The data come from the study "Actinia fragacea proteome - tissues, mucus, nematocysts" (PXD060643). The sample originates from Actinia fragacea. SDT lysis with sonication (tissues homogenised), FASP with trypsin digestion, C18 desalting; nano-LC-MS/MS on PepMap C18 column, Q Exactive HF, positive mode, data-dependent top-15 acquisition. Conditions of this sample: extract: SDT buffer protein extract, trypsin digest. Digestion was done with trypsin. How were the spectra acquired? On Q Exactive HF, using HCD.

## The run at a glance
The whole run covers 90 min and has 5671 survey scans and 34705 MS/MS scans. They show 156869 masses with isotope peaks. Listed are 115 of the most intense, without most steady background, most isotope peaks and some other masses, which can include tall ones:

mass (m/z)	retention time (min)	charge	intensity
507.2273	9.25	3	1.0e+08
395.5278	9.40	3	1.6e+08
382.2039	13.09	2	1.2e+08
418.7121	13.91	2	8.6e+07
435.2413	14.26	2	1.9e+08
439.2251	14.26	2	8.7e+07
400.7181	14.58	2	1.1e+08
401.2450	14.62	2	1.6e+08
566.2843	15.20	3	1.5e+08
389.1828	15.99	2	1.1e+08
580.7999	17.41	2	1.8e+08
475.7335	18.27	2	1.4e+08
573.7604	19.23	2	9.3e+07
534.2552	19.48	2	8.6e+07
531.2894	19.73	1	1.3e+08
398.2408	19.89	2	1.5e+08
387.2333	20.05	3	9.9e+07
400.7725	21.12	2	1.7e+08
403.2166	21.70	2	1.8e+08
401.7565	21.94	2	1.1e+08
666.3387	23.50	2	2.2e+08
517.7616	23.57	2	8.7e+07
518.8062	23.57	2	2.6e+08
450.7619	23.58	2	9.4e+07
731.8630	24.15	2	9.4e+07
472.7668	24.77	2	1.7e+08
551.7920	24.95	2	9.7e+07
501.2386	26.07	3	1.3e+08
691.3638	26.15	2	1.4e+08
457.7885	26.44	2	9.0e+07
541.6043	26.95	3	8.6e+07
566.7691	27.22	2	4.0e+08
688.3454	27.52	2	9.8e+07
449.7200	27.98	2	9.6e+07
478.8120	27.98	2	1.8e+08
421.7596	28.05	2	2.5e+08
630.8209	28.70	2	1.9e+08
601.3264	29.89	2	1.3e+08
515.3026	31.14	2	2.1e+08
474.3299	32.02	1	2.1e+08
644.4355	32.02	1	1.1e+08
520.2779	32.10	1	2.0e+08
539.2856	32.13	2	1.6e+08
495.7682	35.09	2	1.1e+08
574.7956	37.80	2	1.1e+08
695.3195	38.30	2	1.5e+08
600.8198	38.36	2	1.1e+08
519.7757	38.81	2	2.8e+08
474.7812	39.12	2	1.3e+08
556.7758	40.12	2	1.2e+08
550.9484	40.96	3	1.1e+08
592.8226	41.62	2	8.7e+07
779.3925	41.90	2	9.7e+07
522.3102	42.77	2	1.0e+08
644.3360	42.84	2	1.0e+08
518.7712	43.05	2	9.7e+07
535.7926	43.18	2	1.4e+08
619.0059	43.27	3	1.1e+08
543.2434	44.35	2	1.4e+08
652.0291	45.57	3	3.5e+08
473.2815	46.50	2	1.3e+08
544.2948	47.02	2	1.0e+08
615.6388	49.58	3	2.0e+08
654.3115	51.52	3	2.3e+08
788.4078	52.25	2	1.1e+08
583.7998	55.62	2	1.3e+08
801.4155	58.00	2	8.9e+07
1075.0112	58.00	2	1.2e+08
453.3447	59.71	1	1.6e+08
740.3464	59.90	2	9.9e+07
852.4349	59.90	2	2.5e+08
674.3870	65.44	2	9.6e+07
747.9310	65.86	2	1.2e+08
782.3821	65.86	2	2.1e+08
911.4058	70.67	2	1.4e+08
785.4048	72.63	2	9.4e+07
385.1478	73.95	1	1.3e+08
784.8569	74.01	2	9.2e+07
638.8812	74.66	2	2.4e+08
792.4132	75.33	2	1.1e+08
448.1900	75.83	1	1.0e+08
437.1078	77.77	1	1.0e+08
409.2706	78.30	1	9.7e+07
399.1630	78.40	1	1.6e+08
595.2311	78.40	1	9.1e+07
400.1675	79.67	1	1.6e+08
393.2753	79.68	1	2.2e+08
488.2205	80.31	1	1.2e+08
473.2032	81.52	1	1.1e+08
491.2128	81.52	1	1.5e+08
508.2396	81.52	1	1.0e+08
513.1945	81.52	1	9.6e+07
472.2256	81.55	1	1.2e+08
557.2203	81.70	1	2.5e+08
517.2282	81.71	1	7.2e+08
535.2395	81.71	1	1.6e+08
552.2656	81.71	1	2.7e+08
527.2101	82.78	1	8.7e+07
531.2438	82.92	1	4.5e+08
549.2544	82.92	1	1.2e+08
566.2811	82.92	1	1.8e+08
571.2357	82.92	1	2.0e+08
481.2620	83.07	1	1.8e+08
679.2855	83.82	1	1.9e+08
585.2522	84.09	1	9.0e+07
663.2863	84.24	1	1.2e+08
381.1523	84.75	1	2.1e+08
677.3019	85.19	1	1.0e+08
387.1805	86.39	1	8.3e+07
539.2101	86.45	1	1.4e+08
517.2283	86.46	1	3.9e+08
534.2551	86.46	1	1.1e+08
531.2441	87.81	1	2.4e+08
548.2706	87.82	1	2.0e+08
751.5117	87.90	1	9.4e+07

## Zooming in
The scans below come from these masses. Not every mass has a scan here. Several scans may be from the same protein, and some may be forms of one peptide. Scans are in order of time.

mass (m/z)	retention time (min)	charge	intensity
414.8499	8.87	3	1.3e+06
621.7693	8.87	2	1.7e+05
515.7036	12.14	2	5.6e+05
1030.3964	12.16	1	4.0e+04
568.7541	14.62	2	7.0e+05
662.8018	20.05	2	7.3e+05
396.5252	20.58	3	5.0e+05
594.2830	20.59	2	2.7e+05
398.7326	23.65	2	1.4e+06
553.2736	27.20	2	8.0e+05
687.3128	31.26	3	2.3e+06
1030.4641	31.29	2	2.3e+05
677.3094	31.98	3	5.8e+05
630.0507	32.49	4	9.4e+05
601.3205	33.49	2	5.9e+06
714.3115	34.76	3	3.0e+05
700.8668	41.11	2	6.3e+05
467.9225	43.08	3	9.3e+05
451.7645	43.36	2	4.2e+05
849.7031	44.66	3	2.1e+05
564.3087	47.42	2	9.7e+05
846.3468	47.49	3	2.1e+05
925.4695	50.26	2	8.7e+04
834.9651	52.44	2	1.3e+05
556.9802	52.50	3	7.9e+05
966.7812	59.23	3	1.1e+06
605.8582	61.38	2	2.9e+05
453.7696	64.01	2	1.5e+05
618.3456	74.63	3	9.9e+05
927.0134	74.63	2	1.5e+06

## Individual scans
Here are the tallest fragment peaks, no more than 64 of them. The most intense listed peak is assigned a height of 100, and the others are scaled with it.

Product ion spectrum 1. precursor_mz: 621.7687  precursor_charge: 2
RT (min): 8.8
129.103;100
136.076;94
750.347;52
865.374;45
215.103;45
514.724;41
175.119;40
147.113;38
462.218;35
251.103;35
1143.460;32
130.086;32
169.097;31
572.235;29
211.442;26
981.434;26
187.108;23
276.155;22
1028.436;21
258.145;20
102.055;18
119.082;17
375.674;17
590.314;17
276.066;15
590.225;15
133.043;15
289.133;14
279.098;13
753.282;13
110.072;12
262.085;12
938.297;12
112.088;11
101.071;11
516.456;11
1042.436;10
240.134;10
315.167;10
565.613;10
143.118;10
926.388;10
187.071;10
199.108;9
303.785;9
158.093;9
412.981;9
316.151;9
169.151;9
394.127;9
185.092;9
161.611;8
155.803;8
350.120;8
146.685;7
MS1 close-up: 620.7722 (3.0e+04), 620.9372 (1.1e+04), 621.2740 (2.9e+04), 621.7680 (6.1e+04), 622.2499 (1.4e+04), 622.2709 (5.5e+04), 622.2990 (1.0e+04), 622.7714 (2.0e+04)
Proposed peptide: VDYDC(+57.02)KGEEK - firm
Fragment annotation:
immonium E: 102.055
y1-18: 129.103
y1-17: 130.086
immonium C(cam): 133.043
immonium Y: 136.076
y1: 147.113
GE internal: 187.071
a2: 187.108
b2: 215.103
DY-28 internal: 251.103
y2-18: 258.145
DC(+57.02) internal: 276.066
y2: 276.155
DY internal: 279.098
C(+57.02)K internal: 289.133
KGE internal: 315.167
y6(2+): 375.674
DYD internal: 394.127
y4: 462.218
y8(2+): 514.724
y9(2+): 572.235
y5: 590.314
y6: 750.347
y7: 865.374
y8: 1028.436
y9: 1143.460

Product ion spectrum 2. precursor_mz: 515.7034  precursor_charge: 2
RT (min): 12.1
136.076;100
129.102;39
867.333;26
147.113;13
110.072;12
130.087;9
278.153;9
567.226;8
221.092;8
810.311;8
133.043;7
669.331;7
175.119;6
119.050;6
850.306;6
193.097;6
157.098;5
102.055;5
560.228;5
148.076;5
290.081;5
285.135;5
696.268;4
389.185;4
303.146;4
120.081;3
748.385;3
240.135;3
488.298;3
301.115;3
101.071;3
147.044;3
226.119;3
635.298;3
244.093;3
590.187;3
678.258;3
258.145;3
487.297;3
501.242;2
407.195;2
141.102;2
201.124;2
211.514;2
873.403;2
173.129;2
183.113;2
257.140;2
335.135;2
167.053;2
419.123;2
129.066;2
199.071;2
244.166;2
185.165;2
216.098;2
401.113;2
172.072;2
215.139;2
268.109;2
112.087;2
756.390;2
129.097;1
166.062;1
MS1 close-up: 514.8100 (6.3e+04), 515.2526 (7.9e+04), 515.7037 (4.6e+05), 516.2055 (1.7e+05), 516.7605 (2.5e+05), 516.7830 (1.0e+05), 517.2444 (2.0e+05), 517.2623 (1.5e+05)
Proposed peptide: YGNEC(+57.02)EMK - firm
Fragment annotation:
immonium E: 102.055
y1-18: 129.102
y1-17: 130.087
immonium C(cam): 133.043
immonium Y: 136.076
y1: 147.113
GN internal: 172.072
a2: 193.097
NE-28 internal: 216.098
b2: 221.092
NE internal: 244.093
y2: 278.153
EC(+57.02) internal: 290.081
GNE internal: 301.115
b3: 335.135
y3-18: 389.185
EC(+57.02)E-18 internal: 401.113
y3: 407.195
EC(+57.02)E internal: 419.123
y4: 567.226
y5-18: 678.258
y5: 696.268
y6: 810.311
y7-17: 850.306
y7: 867.333

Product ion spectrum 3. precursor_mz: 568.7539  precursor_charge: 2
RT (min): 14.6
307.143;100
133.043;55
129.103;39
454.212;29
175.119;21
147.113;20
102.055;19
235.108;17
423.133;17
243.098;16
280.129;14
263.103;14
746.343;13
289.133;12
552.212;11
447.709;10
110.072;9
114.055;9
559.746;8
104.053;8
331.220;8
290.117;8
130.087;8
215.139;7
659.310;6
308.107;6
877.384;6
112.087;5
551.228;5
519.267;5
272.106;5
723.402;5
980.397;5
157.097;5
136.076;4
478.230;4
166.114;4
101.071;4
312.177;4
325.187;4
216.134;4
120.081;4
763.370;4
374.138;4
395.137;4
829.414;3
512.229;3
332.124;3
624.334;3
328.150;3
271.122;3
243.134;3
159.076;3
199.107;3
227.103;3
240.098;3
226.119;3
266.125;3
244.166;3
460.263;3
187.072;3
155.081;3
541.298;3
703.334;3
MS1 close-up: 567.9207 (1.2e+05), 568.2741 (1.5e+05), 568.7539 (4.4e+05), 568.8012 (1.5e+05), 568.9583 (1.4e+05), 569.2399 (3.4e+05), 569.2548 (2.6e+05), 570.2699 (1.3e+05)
Proposed peptide: (+42.01)-AEMSSEERR - firm
Fragment annotation:
immonium E: 102.055
immonium M: 104.053
immonium R-17: 112.087
b1: 114.055
y1: 175.119
b2: 243.098
y2: 331.220
b3: 374.138
y7(2+): 447.709
y3: 460.263
y8(2+): 512.229
p-18(2+): 559.746
y5-17: 659.310
y6-17: 746.343
y6: 763.370
y7-17: 877.384

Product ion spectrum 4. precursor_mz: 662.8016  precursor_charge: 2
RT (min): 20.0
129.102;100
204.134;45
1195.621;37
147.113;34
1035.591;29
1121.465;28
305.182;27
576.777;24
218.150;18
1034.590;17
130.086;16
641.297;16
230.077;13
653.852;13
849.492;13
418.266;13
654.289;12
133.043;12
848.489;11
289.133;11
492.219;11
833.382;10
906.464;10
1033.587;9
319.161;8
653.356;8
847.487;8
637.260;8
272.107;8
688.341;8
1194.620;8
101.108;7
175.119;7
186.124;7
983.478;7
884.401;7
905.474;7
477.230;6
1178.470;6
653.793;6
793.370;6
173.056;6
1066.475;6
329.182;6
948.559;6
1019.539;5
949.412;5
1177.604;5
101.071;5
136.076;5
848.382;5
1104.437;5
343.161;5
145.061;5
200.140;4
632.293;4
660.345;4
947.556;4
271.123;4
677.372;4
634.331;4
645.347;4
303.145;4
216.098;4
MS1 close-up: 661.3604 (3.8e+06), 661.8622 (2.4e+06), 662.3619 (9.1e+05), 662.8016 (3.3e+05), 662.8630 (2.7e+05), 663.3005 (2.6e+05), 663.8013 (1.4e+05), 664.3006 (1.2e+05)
Proposed peptide: (+43.01)-EYRPVC(+57.02)GTDGK - good
Fragment annotation:
immonium K: 101.108
y1-18: 129.102
y1-17: 130.086
immonium C(cam): 133.043
immonium Y: 136.076
a1: 145.061
y1: 147.113
b1: 173.056
y2-18: 186.124
y2: 204.134
y3: 319.161
y5: 477.230
b3: 492.219
y10(2+): 576.777
y6: 637.260
p-18(2+): 653.793
p-17(2+): 654.289
a5: 660.345
b5: 688.341
y8: 833.382
b9-17: 1104.437
b9: 1121.465

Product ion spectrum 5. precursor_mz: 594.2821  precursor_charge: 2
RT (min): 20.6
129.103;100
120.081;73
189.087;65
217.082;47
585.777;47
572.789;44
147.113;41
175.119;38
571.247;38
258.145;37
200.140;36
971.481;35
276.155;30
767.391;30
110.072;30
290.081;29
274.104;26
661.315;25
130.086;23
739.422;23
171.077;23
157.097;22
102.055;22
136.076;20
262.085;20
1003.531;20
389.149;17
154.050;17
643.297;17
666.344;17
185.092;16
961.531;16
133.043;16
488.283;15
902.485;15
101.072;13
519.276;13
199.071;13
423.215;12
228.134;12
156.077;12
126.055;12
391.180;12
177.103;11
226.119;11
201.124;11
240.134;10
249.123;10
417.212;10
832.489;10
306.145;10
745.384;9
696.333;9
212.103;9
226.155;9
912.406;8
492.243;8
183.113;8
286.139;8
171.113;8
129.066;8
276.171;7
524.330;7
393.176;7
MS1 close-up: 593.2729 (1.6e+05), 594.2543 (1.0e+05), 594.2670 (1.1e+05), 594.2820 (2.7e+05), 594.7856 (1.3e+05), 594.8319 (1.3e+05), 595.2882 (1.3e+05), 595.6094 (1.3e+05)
Proposed peptide: SEGFTFKDEK - firm
Fragment annotation:
immonium E: 102.055
immonium F: 120.081
y1-18: 129.103
y1-17: 130.086
y1: 147.113
a2: 189.087
b2-18: 199.071
b2: 217.082
y2-18: 258.145
b3: 274.104
y2: 276.155
GFT internal: 306.145
y3: 391.180
TFKD internal: 492.243
y4: 519.276
y5: 666.344
y6: 767.391
b8: 912.406
y8: 971.481

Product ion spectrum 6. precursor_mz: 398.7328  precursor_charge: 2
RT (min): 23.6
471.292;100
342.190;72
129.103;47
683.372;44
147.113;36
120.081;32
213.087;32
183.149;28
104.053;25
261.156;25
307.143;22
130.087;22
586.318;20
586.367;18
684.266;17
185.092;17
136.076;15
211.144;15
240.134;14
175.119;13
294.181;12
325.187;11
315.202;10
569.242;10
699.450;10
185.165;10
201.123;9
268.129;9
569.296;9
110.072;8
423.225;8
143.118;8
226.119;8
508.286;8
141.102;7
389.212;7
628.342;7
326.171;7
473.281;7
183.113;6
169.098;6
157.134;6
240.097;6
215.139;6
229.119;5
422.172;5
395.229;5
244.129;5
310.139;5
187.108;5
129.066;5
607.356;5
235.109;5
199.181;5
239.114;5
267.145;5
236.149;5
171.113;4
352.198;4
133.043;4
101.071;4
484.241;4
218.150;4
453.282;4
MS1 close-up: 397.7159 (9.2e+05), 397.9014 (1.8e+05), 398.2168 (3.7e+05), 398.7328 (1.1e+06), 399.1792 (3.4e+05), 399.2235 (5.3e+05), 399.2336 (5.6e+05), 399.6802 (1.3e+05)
Proposed peptide: IPDPINK - firm
Fragment annotation:
y1-18: 129.103
y1-17: 130.087
y1: 147.113
a2: 183.149
PD-28 internal: 185.092
b2: 211.144
PD internal: 213.087
y4(2+): 236.149
y2-17: 244.129
y2: 261.156
PDP internal: 310.139
PIN internal: 325.187
b3: 326.171
y6(2+): 342.190
a4: 395.229
b4: 423.225
y4-18: 453.282
y4: 471.292
y5-17: 569.296
y5: 586.318
y6: 683.372

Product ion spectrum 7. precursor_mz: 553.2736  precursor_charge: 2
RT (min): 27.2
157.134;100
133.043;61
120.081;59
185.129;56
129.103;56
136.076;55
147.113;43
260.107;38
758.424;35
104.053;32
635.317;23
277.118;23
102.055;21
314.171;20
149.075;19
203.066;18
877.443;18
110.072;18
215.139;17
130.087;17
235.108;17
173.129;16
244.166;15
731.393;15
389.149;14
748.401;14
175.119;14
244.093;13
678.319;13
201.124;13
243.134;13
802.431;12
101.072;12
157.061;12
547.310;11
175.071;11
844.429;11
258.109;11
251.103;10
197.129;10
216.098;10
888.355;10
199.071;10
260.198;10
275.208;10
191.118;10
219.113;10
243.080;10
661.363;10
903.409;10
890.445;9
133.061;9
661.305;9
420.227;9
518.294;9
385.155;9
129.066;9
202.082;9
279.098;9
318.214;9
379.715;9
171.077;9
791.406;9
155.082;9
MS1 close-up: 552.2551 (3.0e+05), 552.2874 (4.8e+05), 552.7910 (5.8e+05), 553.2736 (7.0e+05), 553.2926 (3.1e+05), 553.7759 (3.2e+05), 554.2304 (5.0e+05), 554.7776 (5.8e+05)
Proposed peptide: TNDDIEASLK - good
Fragment annotation:
immonium E: 102.055
y1-18: 129.103
y1-17: 130.087
y1: 147.113
b2-17: 199.071
b2: 216.098
y2: 260.198
y5: 547.310
y8: 890.445

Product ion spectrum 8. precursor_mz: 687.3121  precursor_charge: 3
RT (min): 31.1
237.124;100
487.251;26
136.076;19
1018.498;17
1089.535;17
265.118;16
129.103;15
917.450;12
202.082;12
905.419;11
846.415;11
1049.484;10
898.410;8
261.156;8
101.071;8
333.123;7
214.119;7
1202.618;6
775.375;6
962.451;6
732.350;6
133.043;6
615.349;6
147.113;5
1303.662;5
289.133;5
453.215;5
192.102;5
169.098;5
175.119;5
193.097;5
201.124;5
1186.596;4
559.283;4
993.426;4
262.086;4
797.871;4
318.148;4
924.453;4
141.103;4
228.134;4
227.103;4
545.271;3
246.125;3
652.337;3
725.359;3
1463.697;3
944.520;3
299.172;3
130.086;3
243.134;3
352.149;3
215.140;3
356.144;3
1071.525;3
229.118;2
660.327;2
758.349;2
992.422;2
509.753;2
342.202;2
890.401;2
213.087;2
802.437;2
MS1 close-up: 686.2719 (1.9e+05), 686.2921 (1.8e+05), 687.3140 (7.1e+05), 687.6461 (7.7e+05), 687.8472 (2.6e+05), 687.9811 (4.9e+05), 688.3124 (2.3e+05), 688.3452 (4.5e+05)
Proposed peptide: TYGNMC(+57.02)TLTTAAC(+57.02)KPENK - firm
Fragment annotation:
y1-18: 129.103
y1-17: 130.086
immonium C(cam): 133.043
immonium Y: 136.076
y1: 147.113
TL internal: 215.140
PE internal: 227.103
a2: 237.124
y2: 261.156
C(+57.02)T internal: 262.086
b2: 265.118
C(+57.02)K internal: 289.133
y5-18(2+): 299.172
y4: 487.251
y9(2+): 509.753
y5: 615.349
y6-17: 758.349
y6: 775.375
y7: 846.415
y16(2+): 898.410
y8: 917.450
y9: 1018.498

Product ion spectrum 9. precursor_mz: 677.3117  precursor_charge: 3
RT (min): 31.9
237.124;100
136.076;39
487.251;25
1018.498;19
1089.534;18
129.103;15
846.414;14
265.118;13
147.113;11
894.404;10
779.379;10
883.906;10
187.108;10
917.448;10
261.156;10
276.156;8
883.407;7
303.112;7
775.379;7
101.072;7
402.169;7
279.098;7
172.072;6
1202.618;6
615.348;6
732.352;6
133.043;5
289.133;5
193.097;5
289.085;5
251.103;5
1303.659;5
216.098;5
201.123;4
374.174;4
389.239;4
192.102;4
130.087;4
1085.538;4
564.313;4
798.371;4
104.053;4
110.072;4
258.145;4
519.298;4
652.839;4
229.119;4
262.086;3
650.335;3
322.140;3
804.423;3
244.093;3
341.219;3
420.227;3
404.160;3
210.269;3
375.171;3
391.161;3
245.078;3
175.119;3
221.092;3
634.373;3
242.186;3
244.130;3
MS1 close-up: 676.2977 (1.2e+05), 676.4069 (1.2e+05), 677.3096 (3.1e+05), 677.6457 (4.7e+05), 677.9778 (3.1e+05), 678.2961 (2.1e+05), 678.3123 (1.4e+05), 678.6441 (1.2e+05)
Proposed peptide: TYGNM(+15.99)C(+71.04)TLAAAAC(+57.02)KPENK - fair
Fragment annotation:
immonium M: 104.053
y1-18: 129.103
y1-17: 130.087
immonium C(cam): 133.043
immonium Y: 136.076
y1: 147.113
GN internal: 172.072
YG-28 internal: 193.097
EN-28 internal: 216.098
YG internal: 221.092
a2: 237.124
EN internal: 244.093
y4(2+): 244.130
y2: 261.156
NM(+15.99) internal: 262.086
b2: 265.118
C(+57.02)K internal: 289.133
AAC(+57.02) internal: 303.112
b3: 322.140
y4: 487.251
y5: 615.348
y6: 775.379
y7: 846.414
y16(2+): 883.407
y16(2+) isotope: 883.906
y8: 917.448

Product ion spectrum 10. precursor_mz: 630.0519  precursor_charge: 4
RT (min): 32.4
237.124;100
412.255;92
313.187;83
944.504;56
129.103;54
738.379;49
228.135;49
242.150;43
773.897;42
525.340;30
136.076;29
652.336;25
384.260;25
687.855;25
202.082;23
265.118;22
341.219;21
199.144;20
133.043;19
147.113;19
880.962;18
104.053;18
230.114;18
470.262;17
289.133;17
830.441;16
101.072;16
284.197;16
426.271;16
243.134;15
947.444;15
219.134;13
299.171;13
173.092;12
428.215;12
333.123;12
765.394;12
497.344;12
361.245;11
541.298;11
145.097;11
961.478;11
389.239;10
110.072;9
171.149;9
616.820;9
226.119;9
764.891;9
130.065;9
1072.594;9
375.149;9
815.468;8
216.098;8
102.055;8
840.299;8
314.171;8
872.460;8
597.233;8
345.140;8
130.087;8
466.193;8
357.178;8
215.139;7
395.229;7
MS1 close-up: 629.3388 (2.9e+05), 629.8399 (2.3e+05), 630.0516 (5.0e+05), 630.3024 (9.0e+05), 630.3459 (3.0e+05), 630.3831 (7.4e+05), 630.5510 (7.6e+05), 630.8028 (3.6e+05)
Relative to scan 8, this peptide measures about 457.26 Da heavier. The peaks in common include that scan's b2 and y1. Shifted by that mass, divided by the ion's charge: scan 8's y4 to 944.504 (y8 here), y5 to 1072.594 (y9 here), y9(2+) to 738.379 (y13(2+) here).
Proposed peptide: TYGNMC(+57.02)TLTTAAC(+57.02)KPENKDTLK - good
Fragment annotation:
immonium E: 102.055
immonium M: 104.053
y1-18: 129.103
y1-17: 130.087
immonium C(cam): 133.043
immonium Y: 136.076
y1: 147.113
a2: 237.124
b2: 265.118
y3: 361.245
y10(2+): 616.820
y11(2+): 652.336
y12(2+): 687.855
y13(2+): 738.379
y8: 944.504
y9: 1072.594

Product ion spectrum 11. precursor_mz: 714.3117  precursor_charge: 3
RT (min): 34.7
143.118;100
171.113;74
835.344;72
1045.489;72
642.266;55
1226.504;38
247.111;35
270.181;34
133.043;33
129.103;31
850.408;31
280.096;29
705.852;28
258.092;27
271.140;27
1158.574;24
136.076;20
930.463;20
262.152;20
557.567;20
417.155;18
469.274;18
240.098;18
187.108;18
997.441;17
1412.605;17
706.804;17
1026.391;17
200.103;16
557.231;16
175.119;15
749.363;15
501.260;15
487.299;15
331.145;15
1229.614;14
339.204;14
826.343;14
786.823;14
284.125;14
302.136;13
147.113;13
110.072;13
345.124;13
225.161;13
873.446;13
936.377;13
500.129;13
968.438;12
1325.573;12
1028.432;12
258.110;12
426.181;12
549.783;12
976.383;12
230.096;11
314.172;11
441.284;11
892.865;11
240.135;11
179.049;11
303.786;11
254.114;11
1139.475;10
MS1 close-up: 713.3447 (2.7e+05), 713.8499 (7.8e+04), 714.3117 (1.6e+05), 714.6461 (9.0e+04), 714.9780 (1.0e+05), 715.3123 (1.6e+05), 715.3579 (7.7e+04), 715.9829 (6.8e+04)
Proposed peptide: GIVSDPC(+57.02)SVSLC(+57.02)SHPQHTC(+57.02) - firm
Fragment annotation:
immonium H: 110.072
immonium C(cam): 133.043
a2: 143.118
b2: 171.113
y1: 179.049
VS internal: 187.108
PC(+57.02)-28 internal: 230.096
PC(+57.02) internal: 258.092
b3: 270.181
y2: 280.096
VSD-18 internal: 284.125
VSD internal: 302.136
b4-18: 339.204
PC(+57.02)S internal: 345.124
y3: 417.155
y5: 642.266
y12(2+): 706.804
y13(2+): 786.823
y14-18(2+): 826.343
y14(2+): 835.344
y15(2+): 892.865
y16(2+): 936.377
y8: 1026.391
y9: 1139.475
y10: 1226.504
y11: 1325.573
y12: 1412.605

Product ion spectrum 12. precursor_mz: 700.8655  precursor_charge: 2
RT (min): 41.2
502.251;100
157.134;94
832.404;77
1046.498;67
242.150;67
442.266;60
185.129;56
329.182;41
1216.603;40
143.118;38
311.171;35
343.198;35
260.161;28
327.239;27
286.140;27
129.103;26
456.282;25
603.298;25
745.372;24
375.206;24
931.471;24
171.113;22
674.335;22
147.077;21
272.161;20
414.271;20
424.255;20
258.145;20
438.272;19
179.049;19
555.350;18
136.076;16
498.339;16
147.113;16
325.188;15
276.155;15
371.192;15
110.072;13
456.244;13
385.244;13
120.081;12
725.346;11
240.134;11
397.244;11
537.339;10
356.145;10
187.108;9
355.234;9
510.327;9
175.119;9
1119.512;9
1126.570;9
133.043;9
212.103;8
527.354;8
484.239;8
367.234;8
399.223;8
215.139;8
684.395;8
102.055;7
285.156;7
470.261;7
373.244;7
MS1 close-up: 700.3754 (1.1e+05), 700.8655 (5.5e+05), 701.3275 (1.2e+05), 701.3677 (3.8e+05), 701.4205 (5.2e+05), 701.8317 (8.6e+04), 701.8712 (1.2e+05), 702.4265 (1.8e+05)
Proposed peptide: AIGIDVSAATPEEK - firm
Fragment annotation:
immonium E: 102.055
y1-18: 129.103
IG-28 internal: 143.118
y1: 147.113
a2: 157.134
IG internal: 171.113
b2: 185.129
VS internal: 187.108
b3: 242.150
y2-18: 258.145
y2: 276.155
GID internal: 286.140
a4: 327.239
VSAA internal: 329.182
b4: 355.234
PEE internal: 356.145
IGID internal: 399.223
a5: 442.266
b5: 470.261
y4-18: 484.239
y4: 502.251
y5: 603.298
y6: 674.335
y7: 745.372
y8: 832.404
y9: 931.471
y10: 1046.498
y12: 1216.603

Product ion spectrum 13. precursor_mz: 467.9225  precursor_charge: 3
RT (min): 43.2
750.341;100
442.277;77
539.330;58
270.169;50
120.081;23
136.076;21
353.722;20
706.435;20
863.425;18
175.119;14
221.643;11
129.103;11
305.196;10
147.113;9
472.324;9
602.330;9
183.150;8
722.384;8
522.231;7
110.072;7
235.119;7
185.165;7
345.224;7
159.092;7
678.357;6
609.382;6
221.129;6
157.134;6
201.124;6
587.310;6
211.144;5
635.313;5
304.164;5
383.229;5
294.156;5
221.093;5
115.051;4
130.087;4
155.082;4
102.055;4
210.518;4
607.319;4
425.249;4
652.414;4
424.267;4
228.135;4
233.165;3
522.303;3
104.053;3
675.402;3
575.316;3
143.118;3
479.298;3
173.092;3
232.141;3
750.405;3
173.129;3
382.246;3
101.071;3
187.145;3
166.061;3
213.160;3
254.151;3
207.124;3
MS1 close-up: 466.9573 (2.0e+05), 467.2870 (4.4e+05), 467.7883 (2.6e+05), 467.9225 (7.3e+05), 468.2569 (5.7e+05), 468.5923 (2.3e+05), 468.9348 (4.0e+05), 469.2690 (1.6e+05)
Proposed peptide: YRDSLDLPPIGR - firm
Fragment annotation:
immonium Y: 136.076
SL-28 internal: 173.129
y1: 175.119
LP-28 internal: 183.150
SL internal: 201.124
LP internal: 211.144
y4(2+): 221.643
y2: 232.141
y5(2+): 270.169
y3: 345.224
y4-18: 424.267
y4-17: 425.249
y4: 442.277
b4: 522.231
y5-17: 522.303
y5: 539.330
a5: 607.319
b5: 635.313
y6: 652.414
b6: 750.341
b7: 863.425

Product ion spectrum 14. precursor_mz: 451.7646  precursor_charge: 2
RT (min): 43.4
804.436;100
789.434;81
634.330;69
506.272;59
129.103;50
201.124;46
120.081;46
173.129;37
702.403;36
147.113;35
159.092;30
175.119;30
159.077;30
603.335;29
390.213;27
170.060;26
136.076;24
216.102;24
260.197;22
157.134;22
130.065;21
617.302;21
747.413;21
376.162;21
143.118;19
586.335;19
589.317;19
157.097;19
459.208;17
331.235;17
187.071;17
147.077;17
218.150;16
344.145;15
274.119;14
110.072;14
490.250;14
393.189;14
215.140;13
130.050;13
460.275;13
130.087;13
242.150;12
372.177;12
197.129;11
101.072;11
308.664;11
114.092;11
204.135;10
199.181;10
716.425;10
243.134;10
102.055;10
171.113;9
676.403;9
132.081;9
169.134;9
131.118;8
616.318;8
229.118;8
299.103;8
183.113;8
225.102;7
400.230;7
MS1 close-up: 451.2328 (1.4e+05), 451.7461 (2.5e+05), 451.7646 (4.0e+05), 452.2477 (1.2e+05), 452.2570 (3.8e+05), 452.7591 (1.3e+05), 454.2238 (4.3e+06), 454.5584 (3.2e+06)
Proposed peptide: ISLEELAK - firm
Fragment annotation:
immonium E: 102.055
y1-18: 129.103
y1-17: 130.087
y1: 147.113
a2: 173.129
b2-18: 183.113
b2: 201.124
y2: 218.150
y3: 331.235
LEE internal: 372.177
SLEE internal: 459.208
y4: 460.275
y5: 589.317
y6: 702.403
y7: 789.434

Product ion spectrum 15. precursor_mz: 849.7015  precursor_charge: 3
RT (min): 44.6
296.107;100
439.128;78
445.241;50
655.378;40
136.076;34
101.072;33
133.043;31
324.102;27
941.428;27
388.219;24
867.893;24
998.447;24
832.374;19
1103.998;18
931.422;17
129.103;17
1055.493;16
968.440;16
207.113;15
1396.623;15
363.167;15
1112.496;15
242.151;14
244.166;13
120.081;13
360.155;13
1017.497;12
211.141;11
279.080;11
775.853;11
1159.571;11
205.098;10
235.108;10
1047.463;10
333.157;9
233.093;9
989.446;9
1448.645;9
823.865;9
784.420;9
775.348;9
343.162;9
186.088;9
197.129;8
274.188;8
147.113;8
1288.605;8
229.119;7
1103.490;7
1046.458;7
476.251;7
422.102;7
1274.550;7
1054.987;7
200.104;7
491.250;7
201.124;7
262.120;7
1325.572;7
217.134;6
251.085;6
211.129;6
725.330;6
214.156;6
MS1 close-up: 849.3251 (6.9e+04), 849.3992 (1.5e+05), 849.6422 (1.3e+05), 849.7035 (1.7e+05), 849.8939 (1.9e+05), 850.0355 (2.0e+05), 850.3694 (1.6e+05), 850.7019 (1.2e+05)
Proposed peptide: C(+57.02)YDLNFANTC(+57.02)ESC(+57.02)KEPIGPGSK - firm
Fragment annotation:
immonium F: 120.081
y1-18: 129.103
a1: 133.043
immonium Y: 136.076
y1: 147.113
AN internal: 186.088
DL-28 internal: 201.124
DL internal: 229.119
NF internal: 262.120
a2: 296.107
b2: 324.102
NFA internal: 333.157
DLN internal: 343.162
y4: 388.219
b3: 439.128
y5: 445.241
y7: 655.378
y14(2+): 775.348
y14(2+) isotope: 775.853
y8: 784.420
y15-17(2+): 823.865
y15(2+): 832.374
y16(2+): 867.893
y17(2+): 941.428
y18-18(2+): 989.446
y18(2+): 998.447
y19(2+): 1054.987
y19(2+) isotope: 1055.493
y20-18(2+): 1103.490
y20-17(2+): 1103.998
y20(2+): 1112.496
y11: 1159.571
y12: 1288.605
y13: 1448.645

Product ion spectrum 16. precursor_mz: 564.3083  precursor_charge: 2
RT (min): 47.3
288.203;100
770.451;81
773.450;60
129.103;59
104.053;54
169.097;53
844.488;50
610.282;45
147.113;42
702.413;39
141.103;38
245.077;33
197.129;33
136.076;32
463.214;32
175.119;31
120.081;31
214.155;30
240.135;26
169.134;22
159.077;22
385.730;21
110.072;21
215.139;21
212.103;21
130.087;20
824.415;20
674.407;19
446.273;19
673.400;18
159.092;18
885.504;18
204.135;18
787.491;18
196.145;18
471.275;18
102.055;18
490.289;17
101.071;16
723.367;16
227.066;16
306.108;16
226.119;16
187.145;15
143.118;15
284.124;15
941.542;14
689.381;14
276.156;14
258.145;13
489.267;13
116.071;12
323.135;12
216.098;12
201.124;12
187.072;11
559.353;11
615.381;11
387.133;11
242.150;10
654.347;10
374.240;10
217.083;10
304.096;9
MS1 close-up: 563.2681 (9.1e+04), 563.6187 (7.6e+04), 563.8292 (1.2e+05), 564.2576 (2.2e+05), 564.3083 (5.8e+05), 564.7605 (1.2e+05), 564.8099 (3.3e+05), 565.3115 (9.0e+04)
Proposed peptide: DAPAASLVDIR - firm
Fragment annotation:
a2: 159.077
y1: 175.119
b2: 187.072
APA internal: 240.135
b3: 284.124
y2: 288.203
y9(2+): 471.275
y5: 615.381
y6: 702.413
y7: 773.450
y8: 844.488
y9: 941.542

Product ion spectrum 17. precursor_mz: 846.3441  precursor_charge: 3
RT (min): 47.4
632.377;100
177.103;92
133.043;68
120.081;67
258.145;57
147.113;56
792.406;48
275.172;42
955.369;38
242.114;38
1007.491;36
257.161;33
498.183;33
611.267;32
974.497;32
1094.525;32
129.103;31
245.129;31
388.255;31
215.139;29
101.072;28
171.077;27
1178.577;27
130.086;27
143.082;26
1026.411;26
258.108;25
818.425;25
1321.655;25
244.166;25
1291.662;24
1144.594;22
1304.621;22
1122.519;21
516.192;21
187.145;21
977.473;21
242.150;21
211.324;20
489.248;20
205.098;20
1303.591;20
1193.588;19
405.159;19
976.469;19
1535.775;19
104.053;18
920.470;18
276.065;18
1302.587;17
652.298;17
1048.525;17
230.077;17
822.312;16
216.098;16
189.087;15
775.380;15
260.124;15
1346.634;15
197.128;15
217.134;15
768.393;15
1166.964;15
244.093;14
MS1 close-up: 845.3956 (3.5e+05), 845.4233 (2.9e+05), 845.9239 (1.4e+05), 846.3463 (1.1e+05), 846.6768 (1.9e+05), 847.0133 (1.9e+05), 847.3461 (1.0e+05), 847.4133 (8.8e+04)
Proposed peptide: GFC(+57.02)DFRGDAC(+57.02)DNDSQC(+57.02)PFIQK - good
Fragment annotation:
immonium Q: 101.072
immonium F: 120.081
y1-18: 129.103
y1-17: 130.086
immonium C(cam): 133.043
y1: 147.113
a2: 177.103
b2: 205.098
GDA internal: 244.093
y2-18: 257.161
y2-17: 258.145
y2: 275.172
y3: 388.255
C(+57.02)PF internal: 405.159
y5: 632.377
y6-17: 775.380
y6: 792.406
y7: 920.470
b8: 955.369
y8: 1007.491
b9: 1026.411
y9: 1122.519
y19(2+): 1166.964

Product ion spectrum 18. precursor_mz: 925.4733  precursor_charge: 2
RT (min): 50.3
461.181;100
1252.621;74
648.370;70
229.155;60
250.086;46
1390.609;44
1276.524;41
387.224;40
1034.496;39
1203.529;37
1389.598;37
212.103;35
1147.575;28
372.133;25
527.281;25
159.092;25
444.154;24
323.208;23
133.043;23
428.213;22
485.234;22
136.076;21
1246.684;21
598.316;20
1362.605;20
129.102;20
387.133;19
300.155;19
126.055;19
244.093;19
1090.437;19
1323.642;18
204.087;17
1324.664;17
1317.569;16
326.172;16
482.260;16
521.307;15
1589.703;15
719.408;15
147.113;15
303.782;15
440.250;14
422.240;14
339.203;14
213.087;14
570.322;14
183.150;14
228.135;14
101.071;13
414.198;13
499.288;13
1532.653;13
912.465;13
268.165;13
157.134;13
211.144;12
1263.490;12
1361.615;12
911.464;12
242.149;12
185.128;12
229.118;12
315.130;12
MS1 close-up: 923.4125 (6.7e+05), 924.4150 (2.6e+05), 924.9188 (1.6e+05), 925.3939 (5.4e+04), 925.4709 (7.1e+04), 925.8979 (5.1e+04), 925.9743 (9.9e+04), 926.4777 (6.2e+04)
Proposed peptide: LADQVAPPKPIDPC(+57.02)EIS - fair
Fragment annotation:
immonium Q: 101.071
immonium C(cam): 133.043
a2: 157.134
b2: 185.128
b3: 300.155
b4: 428.213
a5: 499.288
b5: 527.281
a6: 570.322
b6: 598.316
y11: 1252.621

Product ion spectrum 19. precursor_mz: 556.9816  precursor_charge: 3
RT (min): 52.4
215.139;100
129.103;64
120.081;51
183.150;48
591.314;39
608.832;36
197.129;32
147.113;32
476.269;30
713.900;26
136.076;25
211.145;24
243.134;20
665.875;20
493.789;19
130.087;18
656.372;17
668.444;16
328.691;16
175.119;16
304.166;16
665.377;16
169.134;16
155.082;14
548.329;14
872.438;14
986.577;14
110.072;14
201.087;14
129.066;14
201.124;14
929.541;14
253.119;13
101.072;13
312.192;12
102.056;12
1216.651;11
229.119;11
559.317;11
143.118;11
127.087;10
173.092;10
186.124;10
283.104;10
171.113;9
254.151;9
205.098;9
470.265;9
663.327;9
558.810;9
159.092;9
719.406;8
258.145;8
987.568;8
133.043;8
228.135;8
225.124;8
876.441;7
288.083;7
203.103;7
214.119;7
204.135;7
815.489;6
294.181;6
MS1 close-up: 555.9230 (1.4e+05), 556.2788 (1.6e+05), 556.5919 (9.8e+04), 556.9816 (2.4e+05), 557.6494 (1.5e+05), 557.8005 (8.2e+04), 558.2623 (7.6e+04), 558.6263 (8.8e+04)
Proposed peptide: EIPLTEGPLKPFAEK - firm
Fragment annotation:
a1: 102.056
immonium F: 120.081
GP-28 internal: 127.087
y1-18: 129.103
y1-17: 130.087
y1: 147.113
GP internal: 155.082
AE-28 internal: 173.092
IP-28 internal: 183.150
AE internal: 201.087
IP internal: 211.145
a2: 215.139
b2-18: 225.124
b2: 243.134
y2-18: 258.145
a3: 312.192
y13(3+): 476.269
y9(2+): 493.789
y5: 591.314
y11(2+): 608.832
y12-18(2+): 656.372
y12(2+): 665.377
y12(2+) isotope: 665.875
y13(2+): 713.900
y6: 719.406
y8: 929.541
y9: 986.577
y11: 1216.651

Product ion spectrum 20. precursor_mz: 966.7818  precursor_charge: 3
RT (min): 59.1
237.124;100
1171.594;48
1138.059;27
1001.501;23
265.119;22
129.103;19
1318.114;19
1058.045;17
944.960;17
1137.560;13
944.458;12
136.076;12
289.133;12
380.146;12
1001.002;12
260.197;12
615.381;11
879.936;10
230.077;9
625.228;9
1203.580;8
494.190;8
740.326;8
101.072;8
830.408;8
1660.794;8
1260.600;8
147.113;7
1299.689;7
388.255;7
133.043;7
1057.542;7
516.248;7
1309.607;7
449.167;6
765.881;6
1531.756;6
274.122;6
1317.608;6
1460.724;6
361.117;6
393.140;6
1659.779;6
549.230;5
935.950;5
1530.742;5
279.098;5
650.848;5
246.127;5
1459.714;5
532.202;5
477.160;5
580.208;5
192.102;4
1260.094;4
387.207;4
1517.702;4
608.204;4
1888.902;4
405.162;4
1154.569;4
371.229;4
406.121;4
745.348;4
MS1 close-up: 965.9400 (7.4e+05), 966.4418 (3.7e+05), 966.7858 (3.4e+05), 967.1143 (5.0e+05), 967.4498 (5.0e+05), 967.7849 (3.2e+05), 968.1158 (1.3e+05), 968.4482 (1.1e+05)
Proposed peptide: TYDNMC(+57.02)LLEVEAC(+57.02)KPENTDQLQLN - good
Fragment annotation:
immonium Q: 101.072
immonium C(cam): 133.043
immonium Y: 136.076
a2: 237.124
b2: 265.119
b3: 380.146
C(+57.02)LL internal: 387.207
b4-17: 477.160
b4: 494.190
b5-17: 608.204
b5: 625.228
y13(2+): 765.881
y14(2+): 830.408
y15(2+): 879.936
y16-17(2+): 935.950
y16(2+): 944.458
y16(2+) isotope: 944.960
y17(2+): 1001.002
y17(2+) isotope: 1001.501
y18(2+): 1057.542
y18(2+) isotope: 1058.045
y19(2+): 1137.560
y19(2+) isotope: 1138.059
y21(2+): 1260.094
y21(2+) isotope: 1260.600
y11: 1299.689
y22(2+): 1317.608
b22-18(2+): 1318.114
y12: 1459.714
y12 isotope: 1460.724
y13: 1530.742
y13 isotope: 1531.756
y14: 1659.779
y14 isotope: 1660.794

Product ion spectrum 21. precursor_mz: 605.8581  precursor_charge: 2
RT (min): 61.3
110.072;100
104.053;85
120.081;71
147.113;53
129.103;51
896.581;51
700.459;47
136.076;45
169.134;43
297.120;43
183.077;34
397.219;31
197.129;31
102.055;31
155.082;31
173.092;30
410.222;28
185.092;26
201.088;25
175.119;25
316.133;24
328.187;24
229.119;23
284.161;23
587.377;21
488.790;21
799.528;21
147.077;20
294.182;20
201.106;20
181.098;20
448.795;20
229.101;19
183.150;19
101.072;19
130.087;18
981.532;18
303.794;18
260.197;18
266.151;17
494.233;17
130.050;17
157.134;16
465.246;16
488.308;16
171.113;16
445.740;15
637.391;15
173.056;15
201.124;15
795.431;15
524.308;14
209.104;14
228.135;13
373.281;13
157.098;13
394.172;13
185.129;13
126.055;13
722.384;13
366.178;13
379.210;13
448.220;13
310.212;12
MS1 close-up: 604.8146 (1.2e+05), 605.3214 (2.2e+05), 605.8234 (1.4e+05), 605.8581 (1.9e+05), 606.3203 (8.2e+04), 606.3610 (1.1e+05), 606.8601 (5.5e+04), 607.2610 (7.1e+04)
Proposed peptide: EANPVLVDLIK - firm
Fragment annotation:
a1: 102.055
y1-18: 129.103
y1-17: 130.087
y1: 147.113
a2: 173.092
b2-18: 183.077
b2: 201.088
y2: 260.197
b3-18: 297.120
PVL internal: 310.212
LVD internal: 328.187
y3: 373.281
b4-18: 394.172
y8(2+): 448.795
y4: 488.308
PVLVD internal: 524.308
y5: 587.377
PVLVDL internal: 637.391
y6: 700.459
y7: 799.528
y8: 896.581

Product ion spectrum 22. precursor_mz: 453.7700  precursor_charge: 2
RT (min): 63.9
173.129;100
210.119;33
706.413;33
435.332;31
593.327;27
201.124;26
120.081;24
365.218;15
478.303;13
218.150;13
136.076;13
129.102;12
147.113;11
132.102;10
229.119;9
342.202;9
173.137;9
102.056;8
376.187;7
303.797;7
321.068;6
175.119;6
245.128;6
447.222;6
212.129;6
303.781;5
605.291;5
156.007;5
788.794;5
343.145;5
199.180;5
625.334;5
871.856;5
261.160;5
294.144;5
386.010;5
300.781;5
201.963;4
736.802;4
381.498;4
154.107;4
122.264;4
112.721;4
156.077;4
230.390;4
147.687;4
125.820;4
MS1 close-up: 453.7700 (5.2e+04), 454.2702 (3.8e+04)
Proposed peptide: SLIDIFAK - firm
Fragment annotation:
immonium F: 120.081
y1-18: 129.102
y1: 147.113
a2: 173.129
b2: 201.124
y2: 218.150
ID internal: 229.119
IF internal: 261.160
LID internal: 342.202
y3: 365.218
DIF internal: 376.187
DIFA internal: 447.222
y4: 478.303
y5: 593.327
y6: 706.413

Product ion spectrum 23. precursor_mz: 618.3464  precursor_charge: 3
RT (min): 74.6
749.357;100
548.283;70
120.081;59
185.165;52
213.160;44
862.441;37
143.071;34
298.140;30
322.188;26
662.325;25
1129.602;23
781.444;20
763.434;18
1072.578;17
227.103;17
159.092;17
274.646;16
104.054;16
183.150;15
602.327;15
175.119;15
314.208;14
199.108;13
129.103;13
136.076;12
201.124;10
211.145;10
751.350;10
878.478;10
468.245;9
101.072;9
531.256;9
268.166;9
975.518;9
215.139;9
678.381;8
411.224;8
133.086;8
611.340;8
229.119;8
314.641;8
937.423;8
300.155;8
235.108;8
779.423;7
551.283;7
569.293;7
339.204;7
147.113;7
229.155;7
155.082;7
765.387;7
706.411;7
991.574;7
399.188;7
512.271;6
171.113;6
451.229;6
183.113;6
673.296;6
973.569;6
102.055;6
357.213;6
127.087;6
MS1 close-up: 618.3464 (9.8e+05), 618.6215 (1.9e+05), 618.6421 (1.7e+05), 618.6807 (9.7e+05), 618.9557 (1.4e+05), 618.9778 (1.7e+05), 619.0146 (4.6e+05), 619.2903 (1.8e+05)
Proposed peptide: VLTPEALGPLLSNPEFR - firm
Fragment annotation:
immonium E: 102.055
immonium F: 120.081
GP-28 internal: 127.087
GP internal: 155.082
LG internal: 171.113
y1: 175.119
LS-18 internal: 183.113
PL-28 internal: 183.150
a2: 185.165
TP internal: 199.108
LS internal: 201.124
PL internal: 211.145
b2: 213.160
LT internal: 215.139
PE internal: 227.103
LGP internal: 268.166
y4(2+): 274.646
PEA internal: 298.140
b3: 314.208
y2: 322.188
ALGP internal: 339.204
TPEA internal: 399.188
PEAL internal: 411.224
y3: 451.229
PEALG internal: 468.245
y4-17: 531.256
y4: 548.283
b6: 611.340
y5: 662.325
b7-18: 706.411
y6: 749.357
b8-18: 763.434
b8: 781.444
y7: 862.441
b10-18: 973.569
y8: 975.518
b10: 991.574
y9: 1072.578
y10: 1129.602

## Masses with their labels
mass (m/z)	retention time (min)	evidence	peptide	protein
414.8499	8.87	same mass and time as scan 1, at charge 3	VDYDC(+57.02)KGEEK	Neurogenic locus notch homolog protein 1-like isoform X1 (A0A6P8IW82)
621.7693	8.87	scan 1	VDYDC(+57.02)KGEEK	Neurogenic locus notch homolog protein 1-like isoform X1 (A0A6P8IW82)
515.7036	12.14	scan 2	YGNEC(+57.02)EMK	Neurogenic locus notch homolog protein 1-like isoform X1 (A0A6P8IW82)
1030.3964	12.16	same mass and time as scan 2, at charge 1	YGNEC(+57.02)EMK	Neurogenic locus notch homolog protein 1-like isoform X1 (A0A6P8IW82)
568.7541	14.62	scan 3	(+42.01)-AEMSSEERR	Glycine-rich RNA-binding protein 10-like (A0A6P8HU01)
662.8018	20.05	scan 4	(+43.01)-EYRPVC(+57.02)GTDGK	Neurogenic locus notch homolog protein 1-like isoform X1 (A0A6P8IW82)
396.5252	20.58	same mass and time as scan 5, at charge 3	SEGFTFKDEK	Testin-like (A0A6P8IHD7)
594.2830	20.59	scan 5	SEGFTFKDEK	Testin-like (A0A6P8IHD7)
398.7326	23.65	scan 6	IPDPINK	PH domain-containing protein DDB_G0267786-like (A0A6P8IC33)
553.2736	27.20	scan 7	TNDDIEASLK	PH domain-containing protein DDB_G0267786-like (A0A6P8IC33)
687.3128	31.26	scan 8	TYGNMC(+57.02)TLTTAAC(+57.02)KPENK	Neurogenic locus notch homolog protein 1-like isoform X1 (A0A6P8IW82)
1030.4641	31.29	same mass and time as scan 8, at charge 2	TYGNMC(+57.02)TLTTAAC(+57.02)KPENK	Neurogenic locus notch homolog protein 1-like isoform X1 (A0A6P8IW82)
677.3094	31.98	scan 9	TYGNM(+15.99)C(+71.04)TLAAAAC(+57.02)KPENK (uncertain)	Neurogenic locus notch homolog protein 1-like isoform X1 (A0A6P8IW82), if the peptide is right
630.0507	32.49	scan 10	TYGNMC(+57.02)TLTTAAC(+57.02)KPENKDTLK	Neurogenic locus notch homolog protein 1-like isoform X1 (A0A6P8IW82)
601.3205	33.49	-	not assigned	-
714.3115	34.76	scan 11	GIVSDPC(+57.02)SVSLC(+57.02)SHPQHTC(+57.02)	Neurogenic locus notch homolog protein 1-like isoform X1 (A0A6P8IW82)
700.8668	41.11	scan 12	AIGIDVSAATPEEK	PH domain-containing protein DDB_G0267786-like (A0A6P8IC33)
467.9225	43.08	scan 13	YRDSLDLPPIGR	Neurogenic locus notch homolog protein 1-like isoform X1 (A0A6P8IW82)
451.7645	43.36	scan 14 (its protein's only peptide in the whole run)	ISLEELAK	EF-hand domain-containing family member B-like (A0A6P8HLR3) (rests on one peptide)
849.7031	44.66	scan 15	C(+57.02)YDLNFANTC(+57.02)ESC(+57.02)KEPIGPGSK	Testin-like (A0A6P8IHD7)
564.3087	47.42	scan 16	DAPAASLVDIR	Trichohyalin-like isoform X1 (A0A6P8IMB6)
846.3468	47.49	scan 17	GFC(+57.02)DFRGDAC(+57.02)DNDSQC(+57.02)PFIQK	Neurogenic locus notch homolog protein 1-like isoform X1 (A0A6P8IW82)
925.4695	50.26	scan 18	LADQVAPPKPIDPC(+57.02)EIS (uncertain)	Neurogenic locus notch homolog protein 1-like isoform X1 (A0A6P8IW82), if the peptide is right
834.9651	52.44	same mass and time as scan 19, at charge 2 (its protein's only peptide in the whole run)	EIPLTEGPLKPFAEK	Cytosolic 5'-nucleotidase 1A-like isoform X1 (A0A6P8IS18) (rests on one peptide)
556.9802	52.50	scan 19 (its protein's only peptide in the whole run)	EIPLTEGPLKPFAEK	Cytosolic 5'-nucleotidase 1A-like isoform X1 (A0A6P8IS18) (rests on one peptide)
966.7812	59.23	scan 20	TYDNMC(+57.02)LLEVEAC(+57.02)KPENTDQLQLN	Neurogenic locus notch homolog protein 1-like isoform X1 (A0A6P8IW82)
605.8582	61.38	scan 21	EANPVLVDLIK	Glycine-rich RNA-binding protein 10-like (A0A6P8HU01)
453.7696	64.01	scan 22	SLIDIFAK	Leucine-rich PPR motif-containing protein, mitochondrial-like (A0A6P8IET1)
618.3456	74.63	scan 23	VLTPEALGPLLSNPEFR	Proteasomal ubiquitin receptor ADRM1-A-like isoform X1 (A0A6P8HFS6)
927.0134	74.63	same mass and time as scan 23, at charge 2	VLTPEALGPLLSNPEFR	Proteasomal ubiquitin receptor ADRM1-A-like isoform X1 (A0A6P8HFS6)

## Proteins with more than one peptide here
- Scans 1, 2, 4, 8, 10, 11, 13, 17 and 20: 9 peptides of Neurogenic locus notch homolog protein 1-like isoform X1 (LOC116305499, A0A6P8IW82, Actinia tenebrosa). These scans cover residues 735-744, 903-923, 1152-1163, 1256-1263, 1360-1378, 1578-1601 and 1895-1927 of its 2347 residues. Scans 9 and 18 may belong here too.
- Scans 3 and 21: 2 peptides of Glycine-rich RNA-binding protein 10-like (LOC116292892, A0A6P8HU01, Actinia tenebrosa). These scans cover residues 2-10 and 130-140 of its 308 residues.
- Scans 5 and 15: 2 peptides of Testin-like (LOC116301241, A0A6P8IHD7, Actinia tenebrosa). These scans cover residues 309-330 and 355-364 of its 553 residues.
- Scans 6, 7 and 12: 3 peptides of PH domain-containing protein DDB_G0267786-like (LOC116298227, A0A6P8IC33, Actinia tenebrosa). These scans cover residues 383-392, 537-543 and 566-579 of its 621 residues.